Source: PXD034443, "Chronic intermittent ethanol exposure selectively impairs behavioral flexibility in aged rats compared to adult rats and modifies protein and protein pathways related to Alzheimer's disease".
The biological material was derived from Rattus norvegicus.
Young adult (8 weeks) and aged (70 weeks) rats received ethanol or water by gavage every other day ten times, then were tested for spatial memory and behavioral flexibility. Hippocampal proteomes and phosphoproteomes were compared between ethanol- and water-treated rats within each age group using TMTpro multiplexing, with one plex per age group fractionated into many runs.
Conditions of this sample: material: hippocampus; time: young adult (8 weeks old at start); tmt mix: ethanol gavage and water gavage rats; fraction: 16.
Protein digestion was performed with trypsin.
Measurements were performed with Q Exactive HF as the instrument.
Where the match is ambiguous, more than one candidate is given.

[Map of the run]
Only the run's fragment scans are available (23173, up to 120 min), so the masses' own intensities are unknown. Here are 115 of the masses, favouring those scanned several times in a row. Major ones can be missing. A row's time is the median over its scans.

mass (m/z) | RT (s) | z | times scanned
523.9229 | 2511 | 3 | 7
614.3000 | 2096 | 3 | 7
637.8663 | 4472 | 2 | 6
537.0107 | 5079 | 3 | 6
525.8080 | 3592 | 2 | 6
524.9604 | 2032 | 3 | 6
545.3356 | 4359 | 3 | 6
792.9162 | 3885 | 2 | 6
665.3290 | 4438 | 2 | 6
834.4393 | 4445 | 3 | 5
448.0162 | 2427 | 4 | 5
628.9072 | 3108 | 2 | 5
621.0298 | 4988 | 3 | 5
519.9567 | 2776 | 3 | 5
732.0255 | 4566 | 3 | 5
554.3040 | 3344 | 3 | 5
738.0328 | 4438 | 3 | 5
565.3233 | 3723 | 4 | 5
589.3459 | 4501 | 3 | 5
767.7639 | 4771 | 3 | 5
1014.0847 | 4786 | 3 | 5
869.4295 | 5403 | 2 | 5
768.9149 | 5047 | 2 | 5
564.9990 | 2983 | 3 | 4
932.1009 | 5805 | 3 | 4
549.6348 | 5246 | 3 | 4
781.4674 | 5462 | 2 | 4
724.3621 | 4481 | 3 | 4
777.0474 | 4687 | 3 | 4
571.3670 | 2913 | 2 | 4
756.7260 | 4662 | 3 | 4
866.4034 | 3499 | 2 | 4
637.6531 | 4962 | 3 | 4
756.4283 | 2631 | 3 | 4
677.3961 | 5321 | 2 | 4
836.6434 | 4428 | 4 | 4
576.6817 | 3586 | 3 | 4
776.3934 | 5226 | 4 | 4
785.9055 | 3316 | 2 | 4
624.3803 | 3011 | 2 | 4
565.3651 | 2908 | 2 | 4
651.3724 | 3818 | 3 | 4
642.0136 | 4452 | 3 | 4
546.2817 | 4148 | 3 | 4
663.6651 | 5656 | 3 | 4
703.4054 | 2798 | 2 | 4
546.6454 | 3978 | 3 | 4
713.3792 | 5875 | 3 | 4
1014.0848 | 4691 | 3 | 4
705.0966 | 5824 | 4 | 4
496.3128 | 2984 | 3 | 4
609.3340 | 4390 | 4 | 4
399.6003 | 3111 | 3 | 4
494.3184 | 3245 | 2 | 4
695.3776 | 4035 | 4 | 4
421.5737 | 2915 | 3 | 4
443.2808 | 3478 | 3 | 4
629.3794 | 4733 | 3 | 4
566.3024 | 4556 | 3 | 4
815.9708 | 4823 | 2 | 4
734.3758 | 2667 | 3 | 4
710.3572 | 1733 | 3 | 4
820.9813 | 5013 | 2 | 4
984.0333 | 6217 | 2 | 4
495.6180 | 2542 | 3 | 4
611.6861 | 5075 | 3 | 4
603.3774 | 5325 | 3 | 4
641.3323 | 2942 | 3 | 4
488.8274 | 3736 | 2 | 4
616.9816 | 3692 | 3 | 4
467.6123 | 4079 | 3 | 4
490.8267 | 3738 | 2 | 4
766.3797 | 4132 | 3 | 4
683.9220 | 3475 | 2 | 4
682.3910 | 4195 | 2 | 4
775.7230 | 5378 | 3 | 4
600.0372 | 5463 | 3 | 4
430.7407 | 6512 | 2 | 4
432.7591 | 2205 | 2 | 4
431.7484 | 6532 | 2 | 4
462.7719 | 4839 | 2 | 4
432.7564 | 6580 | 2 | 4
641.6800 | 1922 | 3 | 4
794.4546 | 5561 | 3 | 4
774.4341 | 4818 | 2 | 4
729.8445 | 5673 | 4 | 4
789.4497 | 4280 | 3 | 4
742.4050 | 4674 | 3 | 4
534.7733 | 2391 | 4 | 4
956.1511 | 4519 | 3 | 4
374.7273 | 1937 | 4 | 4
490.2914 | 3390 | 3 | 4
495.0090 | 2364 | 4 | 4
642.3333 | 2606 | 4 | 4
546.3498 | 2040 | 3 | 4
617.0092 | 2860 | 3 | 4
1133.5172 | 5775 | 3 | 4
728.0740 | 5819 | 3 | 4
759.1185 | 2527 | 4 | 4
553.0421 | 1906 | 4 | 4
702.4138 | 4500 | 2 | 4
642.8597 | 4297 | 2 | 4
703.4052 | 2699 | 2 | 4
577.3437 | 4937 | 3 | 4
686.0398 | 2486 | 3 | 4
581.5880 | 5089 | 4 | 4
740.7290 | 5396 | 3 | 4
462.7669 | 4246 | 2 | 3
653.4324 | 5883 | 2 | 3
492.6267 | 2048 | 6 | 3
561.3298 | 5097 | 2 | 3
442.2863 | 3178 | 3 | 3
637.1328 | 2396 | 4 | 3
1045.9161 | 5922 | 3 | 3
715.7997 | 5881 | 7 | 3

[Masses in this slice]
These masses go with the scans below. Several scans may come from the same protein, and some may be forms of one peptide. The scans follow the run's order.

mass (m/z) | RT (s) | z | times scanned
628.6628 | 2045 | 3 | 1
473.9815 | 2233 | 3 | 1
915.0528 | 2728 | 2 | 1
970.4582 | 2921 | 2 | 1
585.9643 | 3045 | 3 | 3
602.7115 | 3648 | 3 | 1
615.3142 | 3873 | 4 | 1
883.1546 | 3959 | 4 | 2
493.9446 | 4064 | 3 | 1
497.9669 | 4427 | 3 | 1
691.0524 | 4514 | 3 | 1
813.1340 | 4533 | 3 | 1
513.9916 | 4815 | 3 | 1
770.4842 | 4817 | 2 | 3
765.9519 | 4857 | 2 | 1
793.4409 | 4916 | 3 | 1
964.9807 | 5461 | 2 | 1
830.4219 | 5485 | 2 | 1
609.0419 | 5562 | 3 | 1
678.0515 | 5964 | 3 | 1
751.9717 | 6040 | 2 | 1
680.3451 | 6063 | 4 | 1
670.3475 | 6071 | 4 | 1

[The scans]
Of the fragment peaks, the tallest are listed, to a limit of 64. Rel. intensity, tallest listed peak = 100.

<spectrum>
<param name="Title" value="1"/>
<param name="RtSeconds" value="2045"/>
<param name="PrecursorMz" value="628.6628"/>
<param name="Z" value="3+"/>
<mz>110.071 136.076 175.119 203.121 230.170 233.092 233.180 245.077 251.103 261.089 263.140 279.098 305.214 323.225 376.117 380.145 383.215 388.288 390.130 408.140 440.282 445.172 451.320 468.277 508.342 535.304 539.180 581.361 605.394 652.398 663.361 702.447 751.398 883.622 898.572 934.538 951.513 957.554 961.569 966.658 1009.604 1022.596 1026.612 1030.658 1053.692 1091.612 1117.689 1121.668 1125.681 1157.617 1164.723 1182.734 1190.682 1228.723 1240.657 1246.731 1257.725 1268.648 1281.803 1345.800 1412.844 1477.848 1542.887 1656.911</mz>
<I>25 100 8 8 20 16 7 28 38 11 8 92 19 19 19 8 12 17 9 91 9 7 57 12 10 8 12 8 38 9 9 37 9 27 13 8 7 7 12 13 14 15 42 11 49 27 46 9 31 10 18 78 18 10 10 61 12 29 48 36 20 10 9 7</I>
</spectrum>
Assignment: YDEMVESM[+15.9949]K[+304.2071]K[+304.2071] (0.99)
Fragment annotation:
y(1) +K[+304.2071] 451.320
y(2) +K[+304.2071] 883.622
y(3) +M[+15.9949] 1030.658
y(4) +S 1117.689
y(5) +E 1246.731
y(6) +V 1345.800
b(2) +YD 279.098
b(3) +E 408.140
b(4) +M 539.180
y(3)-CH4SO 966.658
y(4)-CH4SO 1053.692
y(5)-CH4SO 1182.734
y(5)-H2O 1228.723
y(6)-CH4SO 1281.803
y(7)-CH4SO 1412.844
y(9)-CH4SO 1656.911
b(2)-H2O 261.089
b(3)-H2O 390.130
a(2) 251.103
a(3) 380.145
internal DE 245.077
internal DEM 376.117
Imm-Y 136.076
tag ion 305.214

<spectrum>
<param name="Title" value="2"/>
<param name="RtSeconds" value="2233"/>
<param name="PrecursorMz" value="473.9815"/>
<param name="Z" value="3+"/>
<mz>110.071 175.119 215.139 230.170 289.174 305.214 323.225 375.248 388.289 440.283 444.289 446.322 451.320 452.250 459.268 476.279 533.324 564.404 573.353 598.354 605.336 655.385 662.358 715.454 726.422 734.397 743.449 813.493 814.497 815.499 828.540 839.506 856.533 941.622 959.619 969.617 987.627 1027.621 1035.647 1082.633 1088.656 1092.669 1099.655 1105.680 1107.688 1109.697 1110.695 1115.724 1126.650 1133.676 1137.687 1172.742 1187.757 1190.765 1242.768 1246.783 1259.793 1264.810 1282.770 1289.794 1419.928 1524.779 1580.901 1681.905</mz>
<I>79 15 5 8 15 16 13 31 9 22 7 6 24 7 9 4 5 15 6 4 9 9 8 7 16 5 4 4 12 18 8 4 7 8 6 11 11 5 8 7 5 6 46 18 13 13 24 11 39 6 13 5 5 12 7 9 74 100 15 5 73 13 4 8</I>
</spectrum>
Assignment: [+304.2071]-RPNAILK[+304.2071] (0.90)
Fragment annotation:
y(1) +K[+304.2071] 451.320
y(2) +L 564.404
y(6) 959.619
b(4) 743.449
b(5) +I 856.533
b(6) +L 969.617
b(3)-NH3 655.385
b(4)-NH3 726.422
b(5)-NH3 839.506
a(4) 715.454
a(5) 828.540
a(6) 941.622
precursor 1419.928
tag ion 305.214

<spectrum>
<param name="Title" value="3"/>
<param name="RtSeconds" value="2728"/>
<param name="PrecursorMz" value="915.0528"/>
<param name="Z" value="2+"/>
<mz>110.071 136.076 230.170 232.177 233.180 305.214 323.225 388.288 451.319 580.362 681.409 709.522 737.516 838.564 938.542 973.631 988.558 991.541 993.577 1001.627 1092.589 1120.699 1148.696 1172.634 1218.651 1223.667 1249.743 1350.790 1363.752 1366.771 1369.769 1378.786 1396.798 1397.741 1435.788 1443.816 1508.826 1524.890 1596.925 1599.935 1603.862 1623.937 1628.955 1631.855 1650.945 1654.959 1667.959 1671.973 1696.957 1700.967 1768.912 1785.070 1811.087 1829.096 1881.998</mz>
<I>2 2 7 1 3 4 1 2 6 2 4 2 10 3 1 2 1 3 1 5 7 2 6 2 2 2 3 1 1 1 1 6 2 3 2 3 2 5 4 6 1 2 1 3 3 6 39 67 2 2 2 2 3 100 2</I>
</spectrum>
Assignment: [+304.2071]-K[+304.2071]TYFTEK[+304.2071] (0.99)
Fragment annotation:
y(1) +K[+304.2071] 451.319
y(2) +E 580.362
y(3) +T 681.409
y(5) +YF 991.541
y(6) +T 1092.589
b(1) +[+304.2071]-K[+304.2071] 737.516
b(2) +T 838.564
b(3) +Y 1001.627
b(4) +F 1148.696
b(5) +T 1249.743
b(6) +E 1378.786
a(1) 709.522
a(3) 973.631
a(4) 1120.699
a(6) 1350.790
precursor 1829.096
Imm-Y 136.076
tag ion 305.214

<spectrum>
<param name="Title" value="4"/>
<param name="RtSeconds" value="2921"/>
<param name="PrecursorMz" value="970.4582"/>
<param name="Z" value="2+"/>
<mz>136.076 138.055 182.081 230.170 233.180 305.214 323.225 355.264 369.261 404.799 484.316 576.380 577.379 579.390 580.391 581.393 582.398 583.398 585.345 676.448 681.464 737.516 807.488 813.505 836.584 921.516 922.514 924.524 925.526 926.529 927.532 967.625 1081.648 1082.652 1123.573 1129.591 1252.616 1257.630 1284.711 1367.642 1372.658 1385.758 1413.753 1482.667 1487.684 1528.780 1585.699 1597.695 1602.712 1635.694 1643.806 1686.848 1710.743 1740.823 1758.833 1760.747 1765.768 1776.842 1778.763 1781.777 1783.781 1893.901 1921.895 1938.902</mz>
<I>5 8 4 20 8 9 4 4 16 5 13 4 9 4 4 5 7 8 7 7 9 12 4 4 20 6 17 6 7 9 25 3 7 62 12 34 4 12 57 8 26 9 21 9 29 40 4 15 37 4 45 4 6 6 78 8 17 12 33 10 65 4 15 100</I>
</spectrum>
Assignment: [+304.2071]-K[+304.2071]VMDSDEDDDY (0.99)
Fragment annotation:
y(1) +Y 182.081
b(1) +[+304.2071]-K[+304.2071] 737.516
b(2) +V 836.584
b(3) +M 967.625
b(4) +D 1082.652
b(5)++ +S 585.345
b(6) +D 1284.711
b(7) +E 1413.753
b(8) +D 1528.780
b(9) +D 1643.806
b(10) +D 1758.833
b(10)-H2O 1740.823
a(7) 1385.758
Imm-Y 136.076
tag ion 305.214

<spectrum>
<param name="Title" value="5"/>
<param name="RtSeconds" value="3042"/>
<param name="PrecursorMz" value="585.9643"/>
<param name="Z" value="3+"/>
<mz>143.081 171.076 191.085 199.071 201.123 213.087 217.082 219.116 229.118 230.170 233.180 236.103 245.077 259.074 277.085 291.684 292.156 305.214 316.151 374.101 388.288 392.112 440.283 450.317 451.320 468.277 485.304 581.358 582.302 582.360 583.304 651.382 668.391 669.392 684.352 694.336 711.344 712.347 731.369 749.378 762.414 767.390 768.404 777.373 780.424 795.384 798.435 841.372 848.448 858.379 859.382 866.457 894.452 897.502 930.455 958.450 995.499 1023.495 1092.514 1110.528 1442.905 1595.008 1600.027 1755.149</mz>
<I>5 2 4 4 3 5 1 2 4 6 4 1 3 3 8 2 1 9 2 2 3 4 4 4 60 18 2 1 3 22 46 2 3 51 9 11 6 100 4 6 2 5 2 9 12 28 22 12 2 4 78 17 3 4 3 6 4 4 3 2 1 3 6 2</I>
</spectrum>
Assignment: [+304.2071]-YDEM[+15.9949]VESMK[+304.2071] (0.99)
Fragment annotation:
y(1) +K[+304.2071] 451.320
y(2) +M 582.360
y(2)++ 291.684
y(3) +S 669.392
y(4) +E 798.435
y(5) +V 897.502
b(1) +[+304.2071]-Y 468.277
b(2) +D 583.304
b(3) +E 712.347
b(4) +M[+15.9949] 859.382
b(5) +V 958.450
y(3)-H2O 651.382
y(4)-H2O 780.424
b(3)-H2O 694.336
b(4)-CH4SO 795.384
b(4)-H2O 841.372
b(5)-CH4SO 894.452
b(6)-CH4SO 1023.495
b(7)-CH4SO 1110.528
a(1) 440.283
a(3) 684.352
a(5) 930.455
internal ES-H2O 199.071
internal VE-CO 201.123
internal ES 217.082
internal VE 229.118
internal DE 245.077
internal EM[+15.9949]-H2O 259.074
internal EM[+15.9949] 277.085
internal VES 316.151
internal DEM[+15.9949]-H2O 374.101
internal DEM[+15.9949] 392.112
tag ion 305.214

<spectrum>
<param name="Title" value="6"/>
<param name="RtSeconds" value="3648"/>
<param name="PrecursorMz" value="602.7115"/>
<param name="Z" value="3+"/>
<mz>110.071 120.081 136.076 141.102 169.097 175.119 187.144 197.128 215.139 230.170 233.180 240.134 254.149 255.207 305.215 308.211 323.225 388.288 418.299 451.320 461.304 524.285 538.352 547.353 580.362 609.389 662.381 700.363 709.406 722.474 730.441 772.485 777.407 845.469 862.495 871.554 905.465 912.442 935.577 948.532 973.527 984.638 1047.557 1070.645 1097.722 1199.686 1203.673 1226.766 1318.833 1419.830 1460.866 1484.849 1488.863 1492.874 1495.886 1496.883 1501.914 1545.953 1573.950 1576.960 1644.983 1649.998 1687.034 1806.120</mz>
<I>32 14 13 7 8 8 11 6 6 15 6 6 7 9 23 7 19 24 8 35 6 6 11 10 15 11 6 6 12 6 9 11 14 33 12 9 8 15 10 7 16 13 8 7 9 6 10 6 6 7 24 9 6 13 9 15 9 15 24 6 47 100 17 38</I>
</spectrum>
Assignment: [+304.2071]-RPTLQAVREK[+304.2071] (0.65) / another sequence or form (0.35)
Fragment annotation:
y(1) +K[+304.2071] 451.320
y(2) +E 580.362
b(8) 1226.766
precursor 1806.120
tag ion 305.215

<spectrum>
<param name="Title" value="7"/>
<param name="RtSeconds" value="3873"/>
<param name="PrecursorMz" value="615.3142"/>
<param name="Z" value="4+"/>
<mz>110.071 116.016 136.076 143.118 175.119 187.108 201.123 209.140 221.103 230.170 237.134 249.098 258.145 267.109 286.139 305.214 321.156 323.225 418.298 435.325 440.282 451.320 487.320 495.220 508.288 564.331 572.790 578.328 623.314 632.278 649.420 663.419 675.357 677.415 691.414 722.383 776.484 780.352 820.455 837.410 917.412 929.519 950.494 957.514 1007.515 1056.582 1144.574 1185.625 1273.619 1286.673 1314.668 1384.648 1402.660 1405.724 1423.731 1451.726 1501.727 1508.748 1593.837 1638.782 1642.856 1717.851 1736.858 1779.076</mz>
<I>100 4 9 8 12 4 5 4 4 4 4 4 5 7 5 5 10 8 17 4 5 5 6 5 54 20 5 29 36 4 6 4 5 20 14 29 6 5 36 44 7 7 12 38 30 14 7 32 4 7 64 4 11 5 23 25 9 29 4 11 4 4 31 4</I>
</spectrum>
Assignment: [+304.2071]-LC[+57.0215]IEHVEEHGLDVDGIYR (0.99)
Fragment annotation:
y(1) +R 175.119
y(4) +GIY 508.288
y(5) +D 623.314
y(6) +V 722.383
y(7) +D 837.410
y(8) +L 950.494
y(9) +G 1007.515
y(10) +H 1144.574
y(10)++ 572.790
y(11) +E 1273.619
y(12) +E 1402.660
y(13) +V 1501.727
y(14) +H 1638.782
b(1) +[+304.2071]-L 418.298
b(2) +C[+57.0215] 578.328
b(3) +I 691.414
b(4) +E 820.455
b(5) +H 957.514
b(6) +V 1056.582
b(7) +E 1185.625
b(8) +E 1314.668
b(9) +H 1451.726
b(10) +G 1508.748
b(12) +LD 1736.858
y(2)-NH3 321.156
y(12)-H2O 1384.648
a(3) 663.419
a(5) 929.519
a(8) 1286.673
a(9) 1423.731
internal HV-CO 209.140
internal HV 237.134
internal EH-H2O 249.098
internal EH 267.109
internal GLD 286.139
internal EHVE 495.220
Imm-H 110.071
Imm-Y 136.076
tag ion 305.214

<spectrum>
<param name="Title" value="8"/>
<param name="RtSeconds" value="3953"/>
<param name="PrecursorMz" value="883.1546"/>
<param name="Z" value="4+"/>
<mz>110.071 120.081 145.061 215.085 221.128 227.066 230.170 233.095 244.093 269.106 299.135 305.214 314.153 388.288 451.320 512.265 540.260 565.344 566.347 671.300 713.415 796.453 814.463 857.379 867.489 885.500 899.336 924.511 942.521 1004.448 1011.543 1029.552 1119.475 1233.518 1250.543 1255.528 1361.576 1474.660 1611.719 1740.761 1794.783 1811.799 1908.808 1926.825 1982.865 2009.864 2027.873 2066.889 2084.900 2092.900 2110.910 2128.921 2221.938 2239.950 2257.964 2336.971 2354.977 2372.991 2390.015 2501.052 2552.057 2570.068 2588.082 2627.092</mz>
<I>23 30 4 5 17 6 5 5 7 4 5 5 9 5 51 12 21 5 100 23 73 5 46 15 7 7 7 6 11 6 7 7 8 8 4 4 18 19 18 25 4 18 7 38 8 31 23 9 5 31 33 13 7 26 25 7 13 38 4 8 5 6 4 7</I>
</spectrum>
Assignment: MTVAHMWFDNQIHEADTTEDQSGATFDK[+304.2071] (0.99)
Fragment annotation:
y(1) +K[+304.2071] 451.320
y(2) +D 566.347
y(3) +F 713.415
y(4) +T 814.463
y(5) +A 885.500
y(6) +G 942.521
y(7) +S 1029.552
b(2) +MT 233.095
b(5) +VAH 540.260
b(6) +M 671.300
b(7) +W 857.379
b(8) +F 1004.448
b(9) +D 1119.475
b(10) +N 1233.518
b(11) +Q 1361.576
b(12) +I 1474.660
b(13) +H 1611.719
b(14) +E 1740.761
b(15) +A 1811.799
b(16) +D 1926.825
b(17) +T 2027.873
b(18) +T 2128.921
b(19) +E 2257.964
b(20) +D 2372.991
b(21) +Q 2501.052
b(22) +S 2588.082
y(4)-H2O 796.453
y(5)-H2O 867.489
y(6)-H2O 924.511
y(7)-H2O 1011.543
b(2)-H2O 215.085
b(3)-H2O 314.153
b(15)-NH3 1794.783
b(16)-H2O 1908.808
b(17)-H2O 2009.864
b(18)-H2O 2110.910
b(19)-H2O 2239.950
b(20)-H2O 2354.977
b(22)-H2O 2570.068
b(23)-H2O 2627.092
a(5) 512.265
internal SG 145.061
internal DQ 244.093
internal HM 269.106
Imm-H 110.071
Imm-F 120.081
tag ion 305.214

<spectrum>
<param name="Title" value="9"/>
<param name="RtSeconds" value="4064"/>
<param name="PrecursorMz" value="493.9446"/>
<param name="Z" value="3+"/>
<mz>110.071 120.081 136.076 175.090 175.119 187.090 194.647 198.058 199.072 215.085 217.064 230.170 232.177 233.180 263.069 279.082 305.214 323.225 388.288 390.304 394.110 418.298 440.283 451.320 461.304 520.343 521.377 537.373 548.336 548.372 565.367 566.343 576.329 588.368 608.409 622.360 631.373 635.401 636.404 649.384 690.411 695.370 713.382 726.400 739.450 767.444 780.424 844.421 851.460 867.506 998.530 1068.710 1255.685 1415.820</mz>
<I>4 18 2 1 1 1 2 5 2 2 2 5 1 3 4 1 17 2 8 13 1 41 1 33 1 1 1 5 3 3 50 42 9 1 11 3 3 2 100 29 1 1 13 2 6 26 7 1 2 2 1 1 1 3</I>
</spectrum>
Assignment: [+304.2071]-IFAMM[+15.9949]DK[+304.2071] (0.99)
Fragment annotation:
y(1) +K[+304.2071] 451.320
y(2) +D 566.343
y(3) +M[+15.9949] 713.382
y(4) +M 844.421
b(1) +[+304.2071]-I 418.298
b(2) +F 565.367
b(3) +A 636.404
b(4) +M 767.444
y(2)-H2O 548.336
y(3)-CH4SO 649.384
y(3)-H2O 695.370
y(4)-CH4SO 780.424
y(5)-CH4SO 851.460
y(6)-CH4SO 998.530
a(1) 390.304
a(2) 537.373
a(3) 608.409
a(4) 739.450
internal M[+15.9949]D 263.069
internal MM[+15.9949] 279.082
internal MM[+15.9949]D 394.110
Imm-F 120.081
tag ion 305.214

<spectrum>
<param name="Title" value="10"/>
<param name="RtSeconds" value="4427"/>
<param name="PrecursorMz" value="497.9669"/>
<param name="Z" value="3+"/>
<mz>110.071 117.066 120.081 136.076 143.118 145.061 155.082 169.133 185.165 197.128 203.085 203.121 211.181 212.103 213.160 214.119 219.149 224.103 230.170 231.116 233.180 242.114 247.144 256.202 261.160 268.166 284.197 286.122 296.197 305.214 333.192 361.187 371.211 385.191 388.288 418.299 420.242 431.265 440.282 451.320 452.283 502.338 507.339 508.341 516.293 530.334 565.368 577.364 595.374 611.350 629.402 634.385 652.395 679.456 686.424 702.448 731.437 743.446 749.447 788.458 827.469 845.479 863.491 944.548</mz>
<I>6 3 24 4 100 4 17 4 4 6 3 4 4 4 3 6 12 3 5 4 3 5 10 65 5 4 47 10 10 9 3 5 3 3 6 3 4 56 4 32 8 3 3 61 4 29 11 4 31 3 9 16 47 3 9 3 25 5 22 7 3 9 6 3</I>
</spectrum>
Assignment: unknown

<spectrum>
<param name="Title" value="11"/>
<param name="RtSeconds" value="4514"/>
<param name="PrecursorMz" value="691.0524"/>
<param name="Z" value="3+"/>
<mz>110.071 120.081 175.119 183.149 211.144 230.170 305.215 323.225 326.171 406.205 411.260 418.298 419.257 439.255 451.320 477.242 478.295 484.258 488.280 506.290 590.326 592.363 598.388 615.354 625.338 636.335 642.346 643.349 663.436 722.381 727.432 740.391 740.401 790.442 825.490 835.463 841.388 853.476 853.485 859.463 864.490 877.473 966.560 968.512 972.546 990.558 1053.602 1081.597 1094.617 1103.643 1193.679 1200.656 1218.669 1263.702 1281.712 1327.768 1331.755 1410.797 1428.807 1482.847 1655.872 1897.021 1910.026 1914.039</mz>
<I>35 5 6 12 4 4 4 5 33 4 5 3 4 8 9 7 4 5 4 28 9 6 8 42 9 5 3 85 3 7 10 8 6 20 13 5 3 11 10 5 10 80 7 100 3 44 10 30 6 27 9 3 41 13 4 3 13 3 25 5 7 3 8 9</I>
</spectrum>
Assignment: [+304.2071]-GGSHPLDLLSVTLASGSR (0.99)
Fragment annotation:
y(1) +R 175.119
y(4) +SGS 406.205
y(5) +A 477.242
y(6) +L 590.326
y(8) +VT 790.442
y(9) +S 877.473
y(10) +L 990.558
y(11) +L 1103.643
y(12) +D 1218.669
y(13) +L 1331.755
y(14) +P 1428.807
b(2) +[+304.2071]-GG 419.257
b(3) +S 506.290
b(4) +H 643.349
b(5) +P 740.401
b(6) +L 853.485
b(7) +D 968.512
b(8) +L 1081.597
b(10) +LS 1281.712
b(17) 1897.021
y(9)-H2O 859.463
y(10)-H2O 972.546
y(12)-H2O 1200.656
y(14)-H2O 1410.797
b(3)-H2O 488.280
b(4)-H2O 625.338
b(10)-H2O 1263.702
a(3) 478.295
a(4) 615.354
a(6) 825.490
a(8) 1053.602
internal PL-CO 183.149
internal PL 211.144
internal PLD 326.171
internal PLDL 439.255
Imm-H 110.071
tag ion 305.215

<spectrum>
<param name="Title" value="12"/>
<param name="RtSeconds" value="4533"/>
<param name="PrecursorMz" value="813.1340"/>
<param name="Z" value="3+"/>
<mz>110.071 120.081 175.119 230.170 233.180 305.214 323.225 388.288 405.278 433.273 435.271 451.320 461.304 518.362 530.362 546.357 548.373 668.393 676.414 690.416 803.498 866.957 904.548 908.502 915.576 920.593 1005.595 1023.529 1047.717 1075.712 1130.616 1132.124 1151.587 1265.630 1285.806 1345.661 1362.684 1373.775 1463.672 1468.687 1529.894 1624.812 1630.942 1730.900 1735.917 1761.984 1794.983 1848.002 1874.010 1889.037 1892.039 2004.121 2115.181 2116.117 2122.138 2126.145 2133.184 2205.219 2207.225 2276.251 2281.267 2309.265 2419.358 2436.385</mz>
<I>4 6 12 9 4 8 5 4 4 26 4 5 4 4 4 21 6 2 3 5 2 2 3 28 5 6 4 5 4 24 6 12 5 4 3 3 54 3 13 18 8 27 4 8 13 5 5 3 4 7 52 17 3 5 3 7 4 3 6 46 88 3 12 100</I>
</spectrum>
Assignment: [+304.2071]-QLPK[+304.2071]PNQDTMQILFR (0.99)
Fragment annotation:
y(1) +R 175.119
y(3) +LF 435.271
y(5) +QI 676.414
y(7) +TM 908.502
y(8) +D 1023.529
y(9) +Q 1151.587
y(10) +N 1265.630
y(11) +P 1362.684
y(12) +K[+304.2071] 1794.983
y(13) +P 1892.039
b(1) +[+304.2071]-Q 433.273
b(2) +L 546.357
b(4) +PK[+304.2071] 1075.712
b(8) 1529.894
b(9) +T 1630.942
b(10) +M 1761.984
y(11)-NH3 1345.661
a(1) 405.278
a(2) 518.362
a(4) 1047.717
Imm-F 120.081
tag ion 305.214

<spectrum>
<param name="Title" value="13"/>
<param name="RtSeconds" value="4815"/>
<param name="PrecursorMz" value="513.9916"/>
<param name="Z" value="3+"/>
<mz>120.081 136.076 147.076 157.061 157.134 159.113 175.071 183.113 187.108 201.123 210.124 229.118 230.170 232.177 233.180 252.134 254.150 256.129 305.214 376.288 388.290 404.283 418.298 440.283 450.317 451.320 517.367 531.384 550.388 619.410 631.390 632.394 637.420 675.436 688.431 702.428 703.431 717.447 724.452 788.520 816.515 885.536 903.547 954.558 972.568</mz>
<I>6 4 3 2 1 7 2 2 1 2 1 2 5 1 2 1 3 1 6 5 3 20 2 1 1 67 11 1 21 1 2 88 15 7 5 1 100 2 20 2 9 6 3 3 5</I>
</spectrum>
Assignment: [+304.2071]-VLDALSSVK[+304.2071] (0.99)
Fragment annotation:
y(1) +K[+304.2071] 451.320
y(2) +V 550.388
y(3) +S 637.420
y(4) +S 724.452
b(1) +[+304.2071]-V 404.283
b(2) +L 517.367
b(3) +D 632.394
b(4) +A 703.431
b(5) +L 816.515
b(6) +S 903.547
y(3)-H2O 619.410
b(6)-H2O 885.536
b(7)-H2O 972.568
a(1) 376.288
a(4) 675.436
a(5) 788.520
internal SS-CO 147.076
internal SS-H2O 157.061
internal SV-CO 159.113
internal SS 175.071
internal LS-H2O 183.113
internal SV 187.108
internal LS 201.123
internal LD 229.118
tag ion 305.214

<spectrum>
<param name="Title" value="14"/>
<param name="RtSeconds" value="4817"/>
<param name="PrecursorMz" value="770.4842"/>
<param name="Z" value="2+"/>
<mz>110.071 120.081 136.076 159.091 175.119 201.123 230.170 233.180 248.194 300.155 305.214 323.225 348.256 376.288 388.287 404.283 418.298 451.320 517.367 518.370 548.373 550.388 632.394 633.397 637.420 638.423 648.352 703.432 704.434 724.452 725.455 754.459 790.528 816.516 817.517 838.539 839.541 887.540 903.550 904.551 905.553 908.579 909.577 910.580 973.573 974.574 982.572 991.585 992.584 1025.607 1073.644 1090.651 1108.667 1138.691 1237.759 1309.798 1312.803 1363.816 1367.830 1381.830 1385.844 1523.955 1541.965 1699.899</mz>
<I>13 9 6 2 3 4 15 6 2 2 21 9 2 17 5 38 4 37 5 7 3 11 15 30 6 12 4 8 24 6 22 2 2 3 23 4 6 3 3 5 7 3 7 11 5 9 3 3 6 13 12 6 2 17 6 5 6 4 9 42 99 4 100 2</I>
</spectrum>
The same neutral mass as scan 13, at another charge and at about the same time. The peaks in common include scan 13's b(3), b(4), b(5), b(6), y(1), y(2), y(3) and y(4).
Assignment: [+304.2071]-VLDALSSVK[+304.2071] (0.99)
Fragment annotation:
y(1) +K[+304.2071] 451.320
y(2) +V 550.388
y(3) +S 637.420
y(4) +S 724.452
y(6) +AL 908.579
b(1) +[+304.2071]-V 404.283
b(2) +L 517.367
b(3) +D 632.394
b(4) +A 703.432
b(5) +L 816.516
b(6) +S 903.550
a(1) 376.288
tag ion 305.214

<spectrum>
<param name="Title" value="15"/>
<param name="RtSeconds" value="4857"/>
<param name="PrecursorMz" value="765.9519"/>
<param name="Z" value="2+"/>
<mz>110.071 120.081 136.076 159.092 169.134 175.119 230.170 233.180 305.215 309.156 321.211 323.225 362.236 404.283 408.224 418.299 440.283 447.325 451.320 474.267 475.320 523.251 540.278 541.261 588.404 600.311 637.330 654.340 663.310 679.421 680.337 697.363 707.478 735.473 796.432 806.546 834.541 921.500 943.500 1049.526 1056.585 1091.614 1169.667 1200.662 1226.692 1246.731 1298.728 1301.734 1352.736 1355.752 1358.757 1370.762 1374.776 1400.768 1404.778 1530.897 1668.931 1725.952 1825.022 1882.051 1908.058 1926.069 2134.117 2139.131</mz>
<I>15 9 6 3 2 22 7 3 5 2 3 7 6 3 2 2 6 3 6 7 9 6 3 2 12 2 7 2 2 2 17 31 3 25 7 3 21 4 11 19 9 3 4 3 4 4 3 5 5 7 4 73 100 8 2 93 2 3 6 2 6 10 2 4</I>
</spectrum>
Assignment: [+304.2071]-GLLFVPPNVDR (0.99)
Fragment annotation:
y(1) +R 175.119
y(5) 600.311
y(6) +P 697.363
y(7) +V 796.432
y(8) +F 943.500
y(9) +L 1056.585
y(10) +L 1169.667
b(1) +[+304.2071]-G 362.236
b(2) +L 475.320
b(3) +L 588.404
b(4) +F 735.473
b(5) +V 834.541
y(6)-NH3 680.337
a(2) 447.325
a(4) 707.478
a(5) 806.546
precursor 1530.897
internal PPN 309.156
internal VPPN 408.224
internal PPNVD 523.251
Imm-F 120.081
tag ion 305.215

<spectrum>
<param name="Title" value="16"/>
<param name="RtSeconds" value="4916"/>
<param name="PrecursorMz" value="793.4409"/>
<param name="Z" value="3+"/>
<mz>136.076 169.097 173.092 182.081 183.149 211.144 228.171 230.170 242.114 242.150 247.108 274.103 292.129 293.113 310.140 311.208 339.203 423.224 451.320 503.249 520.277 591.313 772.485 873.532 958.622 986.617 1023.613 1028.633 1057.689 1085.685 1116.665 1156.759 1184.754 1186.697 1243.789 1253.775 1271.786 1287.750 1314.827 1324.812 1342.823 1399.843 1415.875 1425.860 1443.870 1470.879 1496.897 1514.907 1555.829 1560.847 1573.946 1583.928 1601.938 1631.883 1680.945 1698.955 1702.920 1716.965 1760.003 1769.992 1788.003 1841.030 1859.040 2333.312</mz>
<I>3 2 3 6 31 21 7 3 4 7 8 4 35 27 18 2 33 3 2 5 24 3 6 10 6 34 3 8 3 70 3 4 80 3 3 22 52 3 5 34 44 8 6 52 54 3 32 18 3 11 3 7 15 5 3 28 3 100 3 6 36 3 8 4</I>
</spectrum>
Assignment: no reliable match

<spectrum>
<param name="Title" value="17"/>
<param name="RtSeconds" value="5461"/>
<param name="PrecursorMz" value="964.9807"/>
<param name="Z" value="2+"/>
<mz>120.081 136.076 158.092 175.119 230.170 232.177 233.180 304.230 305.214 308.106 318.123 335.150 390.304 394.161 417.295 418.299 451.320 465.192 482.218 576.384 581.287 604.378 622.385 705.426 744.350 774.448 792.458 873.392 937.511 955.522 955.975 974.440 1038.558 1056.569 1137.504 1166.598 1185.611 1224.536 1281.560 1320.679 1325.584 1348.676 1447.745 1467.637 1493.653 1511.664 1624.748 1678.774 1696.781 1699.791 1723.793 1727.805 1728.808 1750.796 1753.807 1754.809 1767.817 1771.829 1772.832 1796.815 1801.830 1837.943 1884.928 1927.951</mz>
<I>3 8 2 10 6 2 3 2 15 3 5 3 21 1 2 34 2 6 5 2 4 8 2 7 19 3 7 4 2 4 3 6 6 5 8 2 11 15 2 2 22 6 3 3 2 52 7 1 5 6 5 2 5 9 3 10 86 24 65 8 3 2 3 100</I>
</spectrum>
Assignment: [+304.2071]-IWTSYTEYVFC[+57.0215]R (0.99)
Fragment annotation:
y(1) +R 175.119
y(2) +C[+57.0215] 335.150
y(3) +F 482.218
y(4) +V 581.287
y(5) +Y 744.350
y(6) +E 873.392
y(7) +T 974.440
y(8) +Y 1137.504
y(9) +S 1224.536
y(10) +T 1325.584
y(11) +W 1511.664
b(1) +[+304.2071]-I 418.299
b(2) +W 604.378
b(3) +T 705.426
b(4) +S 792.458
b(5) +Y 955.522
b(6) +T 1056.569
b(7) +E 1185.611
b(8) +Y 1348.676
b(9) +V 1447.745
y(1)-NH3 158.092
y(2)-NH3 318.123
y(3)-NH3 465.192
y(11)-H2O 1493.653
b(4)-H2O 774.448
b(5)-H2O 937.511
b(6)-H2O 1038.558
a(1) 390.304
a(2) 576.384
a(8) 1320.679
precursor-H2O++ 955.975
internal FC[+57.0215] 308.106
internal YTE 394.161
Imm-F 120.081
Imm-Y 136.076
tag ion 305.214

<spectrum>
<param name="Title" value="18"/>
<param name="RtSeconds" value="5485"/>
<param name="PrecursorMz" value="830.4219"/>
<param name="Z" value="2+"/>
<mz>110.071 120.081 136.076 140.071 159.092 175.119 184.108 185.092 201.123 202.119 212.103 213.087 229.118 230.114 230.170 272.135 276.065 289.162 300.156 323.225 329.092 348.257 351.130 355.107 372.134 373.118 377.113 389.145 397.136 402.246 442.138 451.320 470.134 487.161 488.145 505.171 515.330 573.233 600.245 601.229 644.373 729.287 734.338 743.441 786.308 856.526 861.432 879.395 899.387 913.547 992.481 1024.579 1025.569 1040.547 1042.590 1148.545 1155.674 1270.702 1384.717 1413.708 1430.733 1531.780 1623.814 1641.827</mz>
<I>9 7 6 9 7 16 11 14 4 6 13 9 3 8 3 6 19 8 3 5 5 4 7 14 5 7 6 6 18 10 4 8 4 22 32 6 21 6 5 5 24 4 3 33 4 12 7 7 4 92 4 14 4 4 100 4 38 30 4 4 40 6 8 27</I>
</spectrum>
Assignment: QTC[+57.0215]DIEGLVELLNR (0.99)
Fragment annotation:
y(1) +R 175.119
y(2) +N 289.162
y(3) +L 402.246
y(4) +L 515.330
y(5) +E 644.373
y(6) +V 743.441
y(7) +L 856.526
y(8) +G 913.547
y(9) +E 1042.590
y(10) +I 1155.674
y(11) +D 1270.702
y(12) +C[+57.0215] 1430.733
y(13) +T 1531.780
b(2) +QT 230.114
b(4) +C[+57.0215]D 505.171
y(2)-NH3 272.135
y(9)-H2O 1024.579
y(9)-NH3 1025.569
y(12)-NH3 1413.708
b(2)-H2O 212.103
b(2)-NH3 213.087
b(3)-H2O 372.134
b(3)-NH3 373.118
b(4)-H2O 487.161
b(4)-NH3 488.145
b(5)-H2O 600.245
b(5)-NH3 601.229
b(6)-H2O 729.287
b(7)-H2O 786.308
b(8)-H2O 899.387
a(2) 202.119
internal DI-CO 201.123
internal DI 229.118
internal C[+57.0215]D 276.065
internal IEG 300.156
internal TC[+57.0215]D 377.113

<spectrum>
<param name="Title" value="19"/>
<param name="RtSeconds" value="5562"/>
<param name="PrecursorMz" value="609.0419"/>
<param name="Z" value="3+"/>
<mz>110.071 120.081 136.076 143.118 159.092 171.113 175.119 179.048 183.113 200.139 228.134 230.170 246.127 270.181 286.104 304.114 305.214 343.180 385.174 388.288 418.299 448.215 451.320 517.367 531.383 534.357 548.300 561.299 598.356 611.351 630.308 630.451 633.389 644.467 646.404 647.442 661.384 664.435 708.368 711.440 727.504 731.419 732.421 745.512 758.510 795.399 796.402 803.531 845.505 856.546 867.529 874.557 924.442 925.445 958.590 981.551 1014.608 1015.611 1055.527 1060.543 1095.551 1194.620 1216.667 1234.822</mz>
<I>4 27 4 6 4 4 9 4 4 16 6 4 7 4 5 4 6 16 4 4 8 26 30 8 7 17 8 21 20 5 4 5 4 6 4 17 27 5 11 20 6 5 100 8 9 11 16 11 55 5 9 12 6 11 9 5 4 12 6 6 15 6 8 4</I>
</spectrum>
Assignment: [+304.2071]-ADGLAIIGVLM[+15.9949]K[+304.2071] (0.99)
Fragment annotation:
y(1) +K[+304.2071] 451.320
y(2) +M[+15.9949] 598.356
y(3) +L 711.440
y(5) +GV 867.529
b(3) +[+304.2071]-ADG 548.300
b(4) +L 661.384
b(5) +A 732.421
b(6) +I 845.505
b(7) +I 958.590
b(8) +G 1015.611
y(2)-CH4SO 534.357
y(3)-CH4SO 647.442
y(5)-CH4SO 803.531
a(4) 633.389
internal IGV 270.181
tag ion 305.214

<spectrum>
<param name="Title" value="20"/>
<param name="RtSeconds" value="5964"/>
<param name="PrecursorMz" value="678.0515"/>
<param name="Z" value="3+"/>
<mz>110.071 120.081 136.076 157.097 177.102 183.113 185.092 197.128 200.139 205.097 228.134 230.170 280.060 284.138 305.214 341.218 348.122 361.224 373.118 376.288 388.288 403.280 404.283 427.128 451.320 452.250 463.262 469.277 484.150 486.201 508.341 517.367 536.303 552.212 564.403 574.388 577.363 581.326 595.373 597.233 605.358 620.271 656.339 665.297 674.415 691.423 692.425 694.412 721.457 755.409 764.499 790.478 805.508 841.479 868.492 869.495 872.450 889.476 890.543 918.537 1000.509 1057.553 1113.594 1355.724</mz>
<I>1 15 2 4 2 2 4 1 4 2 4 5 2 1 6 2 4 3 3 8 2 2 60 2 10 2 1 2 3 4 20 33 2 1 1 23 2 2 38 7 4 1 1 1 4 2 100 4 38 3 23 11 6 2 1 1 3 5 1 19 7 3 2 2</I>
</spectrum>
Assignment: [+304.2071]-VLGFC[+47.9847]QLNLPSGK[+304.2071] (0.90)
Fragment annotation:
y(1) +K[+304.2071] 451.320
y(2) +G 508.341
y(3) +S 595.373
y(4) +P 692.425
y(5) +L 805.508
b(1) +[+304.2071]-V 404.283
b(2) +L 517.367
b(3) +G 574.388
b(4) +F 721.457
b(5) +C[+47.9847] 872.450
b(6) +Q 1000.509
b(7) +L 1113.594
y(3)-H2O 577.363
y(4)-H2O 674.415
a(1) 376.288
internal PS-CO 157.097
internal GF-CO 177.102
internal PS 185.092
internal LN-CO 200.139
internal GF 205.097
internal LN 228.134
internal C[+47.9847]Q 280.060
internal LNL 341.218
internal FC[+47.9847]Q 427.128
internal QLNL 469.277
internal GFC[+47.9847]Q 484.150
Imm-F 120.081
tag ion 305.214

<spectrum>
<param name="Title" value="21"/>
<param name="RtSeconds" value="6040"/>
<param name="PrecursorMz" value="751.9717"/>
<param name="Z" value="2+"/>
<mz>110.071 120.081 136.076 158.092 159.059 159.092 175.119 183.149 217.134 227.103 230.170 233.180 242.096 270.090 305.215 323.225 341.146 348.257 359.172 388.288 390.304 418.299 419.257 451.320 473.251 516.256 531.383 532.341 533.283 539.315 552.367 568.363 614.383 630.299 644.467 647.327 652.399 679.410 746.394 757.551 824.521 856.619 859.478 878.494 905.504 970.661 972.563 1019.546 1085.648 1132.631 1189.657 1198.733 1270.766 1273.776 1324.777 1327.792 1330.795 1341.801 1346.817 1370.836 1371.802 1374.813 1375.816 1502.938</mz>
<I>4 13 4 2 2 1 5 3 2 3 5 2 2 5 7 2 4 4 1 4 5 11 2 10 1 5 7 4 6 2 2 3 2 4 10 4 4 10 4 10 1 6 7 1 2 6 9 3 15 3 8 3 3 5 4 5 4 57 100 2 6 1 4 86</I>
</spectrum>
Assignment: [+304.2071]-LLLLVNPFGGR (0.99)
Fragment annotation:
y(1) +R 175.119
y(5) 533.283
y(6) +N 647.327
y(7) +V 746.394
y(8) +L 859.478
y(9) +L 972.563
y(10) +L 1085.648
b(1) +[+304.2071]-L 418.299
b(2) +L 531.383
b(3) +L 644.467
b(4) +L 757.551
b(5) +V 856.619
b(6) +N 970.661
y(1)-NH3 158.092
y(5)-NH3 516.256
y(6)-NH3 630.299
a(1) 390.304
precursor 1502.938
internal NPF 359.172
Imm-F 120.081
tag ion 305.215

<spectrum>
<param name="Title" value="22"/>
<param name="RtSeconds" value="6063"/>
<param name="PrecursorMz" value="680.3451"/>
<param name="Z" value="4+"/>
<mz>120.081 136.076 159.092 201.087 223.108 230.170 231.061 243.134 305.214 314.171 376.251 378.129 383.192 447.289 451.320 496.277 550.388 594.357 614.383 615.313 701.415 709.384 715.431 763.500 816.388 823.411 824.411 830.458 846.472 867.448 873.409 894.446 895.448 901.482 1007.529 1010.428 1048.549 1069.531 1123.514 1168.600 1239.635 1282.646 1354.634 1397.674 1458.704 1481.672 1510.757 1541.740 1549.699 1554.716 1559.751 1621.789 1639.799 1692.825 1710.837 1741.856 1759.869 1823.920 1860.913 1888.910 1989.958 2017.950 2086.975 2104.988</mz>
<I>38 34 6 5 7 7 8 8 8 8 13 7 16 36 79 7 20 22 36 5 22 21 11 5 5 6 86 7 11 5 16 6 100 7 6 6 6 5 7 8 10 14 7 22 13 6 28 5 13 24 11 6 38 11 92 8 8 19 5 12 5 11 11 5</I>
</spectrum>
Assignment: [+304.2071]-AAFDDAIAELDTLSEESYK[+304.2071], carrying a sodium ion in place of a proton (+21.982 Da) at an undetermined site (0.90)
Fragment annotation:
y(1) +K[+304.2071] 451.320
y(2) +Y 614.383
y(3) +S 701.415
y(4) +E 830.458
y(9) 1397.674
y(10) +L 1510.757
y(11) +E 1639.799
y(12) +A 1710.837
y(13) +I 1823.920
b(1) +[+304.2071]-A 376.251
b(2) +A 447.289
b(3) +F 594.357
b(4) +D 709.384
b(5) +D 824.411
b(6) +A 895.448
b(11) 1458.704
b(12) +T 1559.751
b(14) +LS 1759.869
b(15) +E 1888.910
b(16) +E 2017.950
b(17) +S 2104.988
y(11)-H2O 1621.789
y(12)-H2O 1692.825
b(12)-H2O 1541.740
b(14)-H2O 1741.856
b(17)-H2O 2086.975
a(6) 867.448
a(15) 1860.913
a(16) 1989.958
internal AE 201.087
internal DD 231.061
internal EL 243.134
internal IAE 314.171
internal FDD 378.129
Imm-F 120.081
Imm-Y 136.076
tag ion 305.214

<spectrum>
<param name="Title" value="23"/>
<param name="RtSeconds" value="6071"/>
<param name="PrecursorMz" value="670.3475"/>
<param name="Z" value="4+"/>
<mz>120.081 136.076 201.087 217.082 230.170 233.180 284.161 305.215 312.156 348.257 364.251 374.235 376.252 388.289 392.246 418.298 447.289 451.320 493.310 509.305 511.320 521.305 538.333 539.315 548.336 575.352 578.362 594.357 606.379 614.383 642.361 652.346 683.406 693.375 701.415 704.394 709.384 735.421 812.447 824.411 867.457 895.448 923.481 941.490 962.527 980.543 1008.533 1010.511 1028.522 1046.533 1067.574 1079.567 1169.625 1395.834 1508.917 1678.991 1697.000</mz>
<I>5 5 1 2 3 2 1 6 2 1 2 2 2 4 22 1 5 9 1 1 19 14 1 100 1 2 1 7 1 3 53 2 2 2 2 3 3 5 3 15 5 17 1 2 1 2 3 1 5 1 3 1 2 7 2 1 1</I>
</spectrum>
Assignment: [+304.2071]-AAFDDAIAELDTLSEE[-18.0106]SYK[+304.2071] (0.40) / [+304.2071]-AAFDDAIAELDTLSE[-18.0106]ESYK[+304.2071] (0.25) / [+304.2071]-AAFDDAIAELDTLSEES[-18.0106]YK[+304.2071] (0.10) / another sequence or form (0.25)
Positional isomers that this scan does not fully resolve.
Fragment annotation (first sequence):
y(1) +K[+304.2071] 451.320
y(2) +Y 614.383
y(3) +S 701.415
y(4) +E[-18.0106] 812.447
y(5) +E 941.490
y(6) +S 1028.522
b(1) +[+304.2071]-A 376.252
b(2) +A 447.289
b(3) +F 594.357
b(4) +D 709.384
b(5) +D 824.411
b(6) +A 895.448
b(7) +I 1008.533
b(8) +A 1079.567
y(3)-H2O 683.406
y(5)-H2O 923.481
y(6)-H2O 1010.511
a(1) 348.257
a(6) 867.457
a(7) 980.543
Imm-F 120.081
Imm-Y 136.076
tag ion 305.215

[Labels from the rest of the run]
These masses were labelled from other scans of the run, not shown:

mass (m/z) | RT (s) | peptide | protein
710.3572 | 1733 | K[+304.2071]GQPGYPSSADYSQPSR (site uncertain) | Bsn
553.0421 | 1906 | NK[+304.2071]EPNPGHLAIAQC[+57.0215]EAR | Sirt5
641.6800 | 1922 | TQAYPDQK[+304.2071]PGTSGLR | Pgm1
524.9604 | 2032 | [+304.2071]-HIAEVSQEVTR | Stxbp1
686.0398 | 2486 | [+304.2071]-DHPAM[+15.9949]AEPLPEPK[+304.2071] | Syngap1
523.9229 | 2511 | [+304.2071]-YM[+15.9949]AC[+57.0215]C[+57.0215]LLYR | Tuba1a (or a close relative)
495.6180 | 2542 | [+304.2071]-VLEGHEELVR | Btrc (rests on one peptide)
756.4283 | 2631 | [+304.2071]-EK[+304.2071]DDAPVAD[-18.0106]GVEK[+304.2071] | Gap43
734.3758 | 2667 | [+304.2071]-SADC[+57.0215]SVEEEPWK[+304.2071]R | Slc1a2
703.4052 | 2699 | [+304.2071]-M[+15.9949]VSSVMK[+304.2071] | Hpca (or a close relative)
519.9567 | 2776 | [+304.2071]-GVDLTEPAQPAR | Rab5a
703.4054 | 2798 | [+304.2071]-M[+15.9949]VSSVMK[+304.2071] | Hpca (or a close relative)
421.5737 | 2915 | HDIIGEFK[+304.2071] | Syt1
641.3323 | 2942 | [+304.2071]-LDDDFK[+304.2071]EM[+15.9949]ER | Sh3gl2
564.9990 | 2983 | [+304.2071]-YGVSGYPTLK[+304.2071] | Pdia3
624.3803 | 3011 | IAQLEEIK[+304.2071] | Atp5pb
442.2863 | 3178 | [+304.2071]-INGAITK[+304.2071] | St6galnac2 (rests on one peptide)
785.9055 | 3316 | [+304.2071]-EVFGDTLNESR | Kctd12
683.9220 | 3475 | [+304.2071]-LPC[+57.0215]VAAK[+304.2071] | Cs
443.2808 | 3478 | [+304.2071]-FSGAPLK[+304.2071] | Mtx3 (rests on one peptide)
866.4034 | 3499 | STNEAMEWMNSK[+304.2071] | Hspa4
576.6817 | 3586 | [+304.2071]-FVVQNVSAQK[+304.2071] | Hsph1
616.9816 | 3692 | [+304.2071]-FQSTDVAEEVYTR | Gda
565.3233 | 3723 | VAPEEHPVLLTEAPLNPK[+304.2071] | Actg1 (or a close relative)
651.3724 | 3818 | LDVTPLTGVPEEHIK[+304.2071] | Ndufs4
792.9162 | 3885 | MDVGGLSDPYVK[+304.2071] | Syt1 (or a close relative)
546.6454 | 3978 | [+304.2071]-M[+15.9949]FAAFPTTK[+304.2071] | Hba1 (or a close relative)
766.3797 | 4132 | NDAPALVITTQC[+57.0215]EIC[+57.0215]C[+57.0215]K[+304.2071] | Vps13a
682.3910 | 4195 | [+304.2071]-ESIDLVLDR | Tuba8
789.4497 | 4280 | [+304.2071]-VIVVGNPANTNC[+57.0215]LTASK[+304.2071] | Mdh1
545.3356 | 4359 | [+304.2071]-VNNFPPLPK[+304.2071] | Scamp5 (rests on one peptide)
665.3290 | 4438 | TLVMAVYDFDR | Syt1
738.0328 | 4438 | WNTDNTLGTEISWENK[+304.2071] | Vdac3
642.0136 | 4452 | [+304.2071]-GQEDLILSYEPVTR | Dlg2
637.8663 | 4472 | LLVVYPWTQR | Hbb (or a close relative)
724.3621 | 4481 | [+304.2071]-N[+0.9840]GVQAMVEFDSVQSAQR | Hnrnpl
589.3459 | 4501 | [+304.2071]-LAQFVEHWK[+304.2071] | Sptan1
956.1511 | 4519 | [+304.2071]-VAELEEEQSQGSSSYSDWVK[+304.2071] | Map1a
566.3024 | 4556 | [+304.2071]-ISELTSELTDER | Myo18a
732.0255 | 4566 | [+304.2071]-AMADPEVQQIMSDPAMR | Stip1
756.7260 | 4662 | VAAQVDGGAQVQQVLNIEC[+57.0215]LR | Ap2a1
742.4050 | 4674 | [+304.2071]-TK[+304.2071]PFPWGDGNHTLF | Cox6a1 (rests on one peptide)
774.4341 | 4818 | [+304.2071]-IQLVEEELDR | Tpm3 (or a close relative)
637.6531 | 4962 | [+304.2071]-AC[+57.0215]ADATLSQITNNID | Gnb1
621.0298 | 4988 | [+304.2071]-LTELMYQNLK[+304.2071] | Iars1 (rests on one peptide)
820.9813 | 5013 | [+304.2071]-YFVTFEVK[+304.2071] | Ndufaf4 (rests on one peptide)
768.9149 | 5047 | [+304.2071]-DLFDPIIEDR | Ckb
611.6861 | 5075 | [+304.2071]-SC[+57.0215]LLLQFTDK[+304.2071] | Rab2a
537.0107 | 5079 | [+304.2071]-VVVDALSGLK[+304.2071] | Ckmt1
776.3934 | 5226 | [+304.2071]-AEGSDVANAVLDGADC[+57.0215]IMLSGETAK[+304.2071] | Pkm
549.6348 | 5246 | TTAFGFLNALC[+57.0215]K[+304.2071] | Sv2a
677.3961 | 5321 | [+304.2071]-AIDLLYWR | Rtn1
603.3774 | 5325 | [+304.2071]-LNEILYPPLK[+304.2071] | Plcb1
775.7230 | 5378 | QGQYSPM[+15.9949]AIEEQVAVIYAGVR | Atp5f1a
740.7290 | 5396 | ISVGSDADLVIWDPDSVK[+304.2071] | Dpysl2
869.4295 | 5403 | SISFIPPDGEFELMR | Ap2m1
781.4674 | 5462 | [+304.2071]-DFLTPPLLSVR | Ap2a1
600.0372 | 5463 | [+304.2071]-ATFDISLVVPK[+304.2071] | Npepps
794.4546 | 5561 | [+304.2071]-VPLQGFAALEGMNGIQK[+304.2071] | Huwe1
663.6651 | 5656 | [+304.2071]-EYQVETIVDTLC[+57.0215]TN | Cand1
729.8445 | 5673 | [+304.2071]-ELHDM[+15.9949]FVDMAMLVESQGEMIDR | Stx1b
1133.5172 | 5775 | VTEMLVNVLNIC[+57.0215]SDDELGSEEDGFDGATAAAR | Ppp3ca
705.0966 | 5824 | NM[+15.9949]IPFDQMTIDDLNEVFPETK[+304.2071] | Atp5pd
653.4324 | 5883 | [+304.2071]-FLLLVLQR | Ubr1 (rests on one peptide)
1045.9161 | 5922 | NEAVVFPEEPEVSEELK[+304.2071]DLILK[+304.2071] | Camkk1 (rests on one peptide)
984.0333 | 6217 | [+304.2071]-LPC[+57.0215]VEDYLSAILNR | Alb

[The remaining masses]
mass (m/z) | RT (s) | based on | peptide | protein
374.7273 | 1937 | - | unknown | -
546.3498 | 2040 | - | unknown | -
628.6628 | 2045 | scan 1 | YDEMVESM[+15.9949]K[+304.2071]K[+304.2071] | Ywhae
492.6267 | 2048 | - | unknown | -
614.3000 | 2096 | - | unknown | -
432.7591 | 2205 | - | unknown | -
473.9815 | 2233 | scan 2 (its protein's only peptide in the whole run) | [+304.2071]-RPNAILK[+304.2071] | Mapkapk2 (rests on one peptide)
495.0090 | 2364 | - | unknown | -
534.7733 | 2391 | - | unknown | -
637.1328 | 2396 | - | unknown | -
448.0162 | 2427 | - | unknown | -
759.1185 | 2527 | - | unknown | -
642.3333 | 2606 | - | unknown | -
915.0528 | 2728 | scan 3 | [+304.2071]-K[+304.2071]TYFTEK[+304.2071] | Ncs1
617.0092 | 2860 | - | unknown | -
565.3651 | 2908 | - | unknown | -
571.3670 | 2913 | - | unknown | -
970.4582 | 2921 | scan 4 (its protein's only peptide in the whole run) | [+304.2071]-K[+304.2071]VMDSDEDDDY | Pdcd5 (rests on one peptide)
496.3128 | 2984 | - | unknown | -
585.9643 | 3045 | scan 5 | [+304.2071]-YDEM[+15.9949]VESMK[+304.2071] | Ywhae
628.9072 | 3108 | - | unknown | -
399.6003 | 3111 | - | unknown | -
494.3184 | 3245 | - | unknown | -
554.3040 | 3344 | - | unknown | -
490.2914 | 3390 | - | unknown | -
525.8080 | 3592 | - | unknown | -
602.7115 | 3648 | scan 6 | [+304.2071]-RPTLQAVREK[+304.2071] (uncertain) | Arhgap12, if the peptide is right
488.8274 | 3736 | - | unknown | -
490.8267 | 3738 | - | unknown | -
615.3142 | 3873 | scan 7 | [+304.2071]-LC[+57.0215]IEHVEEHGLDVDGIYR | Arhgap12
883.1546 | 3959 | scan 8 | MTVAHMWFDNQIHEADTTEDQSGATFDK[+304.2071] | Atp1a2
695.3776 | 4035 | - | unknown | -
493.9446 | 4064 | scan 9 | [+304.2071]-IFAMM[+15.9949]DK[+304.2071] | Ncs1
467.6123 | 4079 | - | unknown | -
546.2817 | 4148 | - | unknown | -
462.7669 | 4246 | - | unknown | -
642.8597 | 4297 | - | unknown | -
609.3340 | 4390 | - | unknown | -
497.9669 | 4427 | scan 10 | unknown | -
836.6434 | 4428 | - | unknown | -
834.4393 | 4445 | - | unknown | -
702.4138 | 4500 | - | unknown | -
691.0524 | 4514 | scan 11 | [+304.2071]-GGSHPLDLLSVTLASGSR | Sphk2
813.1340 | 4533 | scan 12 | [+304.2071]-QLPK[+304.2071]PNQDTMQILFR | Arhgap12
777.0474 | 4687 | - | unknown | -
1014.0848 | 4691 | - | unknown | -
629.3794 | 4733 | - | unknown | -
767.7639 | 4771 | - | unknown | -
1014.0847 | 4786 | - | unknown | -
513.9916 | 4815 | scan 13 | [+304.2071]-VLDALSSVK[+304.2071] | Ca1
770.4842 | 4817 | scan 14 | [+304.2071]-VLDALSSVK[+304.2071] | Ca1
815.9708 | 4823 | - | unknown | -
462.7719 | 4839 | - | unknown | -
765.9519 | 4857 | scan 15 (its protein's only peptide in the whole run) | [+304.2071]-GLLFVPPNVDR | Lrfn4 (rests on one peptide)
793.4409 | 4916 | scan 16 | unknown | -
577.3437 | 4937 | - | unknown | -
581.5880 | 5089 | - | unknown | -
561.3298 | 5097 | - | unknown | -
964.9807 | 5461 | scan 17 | [+304.2071]-IWTSYTEYVFC[+57.0215]R | Kctd12
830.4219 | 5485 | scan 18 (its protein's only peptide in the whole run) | QTC[+57.0215]DIEGLVELLNR | Rgs14 (rests on one peptide)
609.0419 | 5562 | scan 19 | [+304.2071]-ADGLAIIGVLM[+15.9949]K[+304.2071] | Ca1
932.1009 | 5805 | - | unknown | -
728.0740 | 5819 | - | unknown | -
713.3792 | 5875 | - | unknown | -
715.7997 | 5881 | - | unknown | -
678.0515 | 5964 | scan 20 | [+304.2071]-VLGFC[+47.9847]QLNLPSGK[+304.2071] | Atp1a2
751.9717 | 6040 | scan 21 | [+304.2071]-LLLLVNPFGGR | Sphk2
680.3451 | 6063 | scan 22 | [+304.2071]-AAFDDAIAELDTLSEESYK[+304.2071] with a sodium ion in place of a proton (+21.982 Da) (unlocalised) | Ywhae
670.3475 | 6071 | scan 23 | [+304.2071]-AAFDDAIAELDTLSEE[-18.0106]SYK[+304.2071] (only a guess) | Ywhae, if the peptide is right
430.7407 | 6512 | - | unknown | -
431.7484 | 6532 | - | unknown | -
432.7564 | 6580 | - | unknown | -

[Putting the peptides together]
- Scans 1, 5 and 22: 3 peptides of 14-3-3 protein epsilon (Ywhae, P62260). These scans cover residues 20-29 and 197-215 of its 255 residues. Scan 23 may belong here too.
- Scans 3 and 9: 2 peptides of Neuronal calcium sensor 1 (Ncs1, P62168). These scans cover residues 19-25 and 152-158 of its 190 residues.
- Scans 7 and 12: 2 peptides of Rho GTPase-activating protein 12 (Arhgap12, A0A8I6AN18). These scans cover residues 672-689 and 768-782 of its 843 residues. Scan 6 may belong here too.
- Scans 8 and 20: 2 peptides of Sodium/potassium-transporting ATPase subunit alpha-2 (Atp1a2, P06686). These scans cover residues 384-411 and 549-561 of its 1020 residues.
- Scans 11 and 21: 2 peptides of sphingosine kinase (Sphk2, A6JB73). These scans cover residues 148-158 and 276-293 of its 616 residues.
- Scans 13, 14 and 19: 2 peptides of Carbonic anhydrase 1 (Ca1, B0BNN3). These scans cover residues 139-150 and 161-169 of its 261 residues.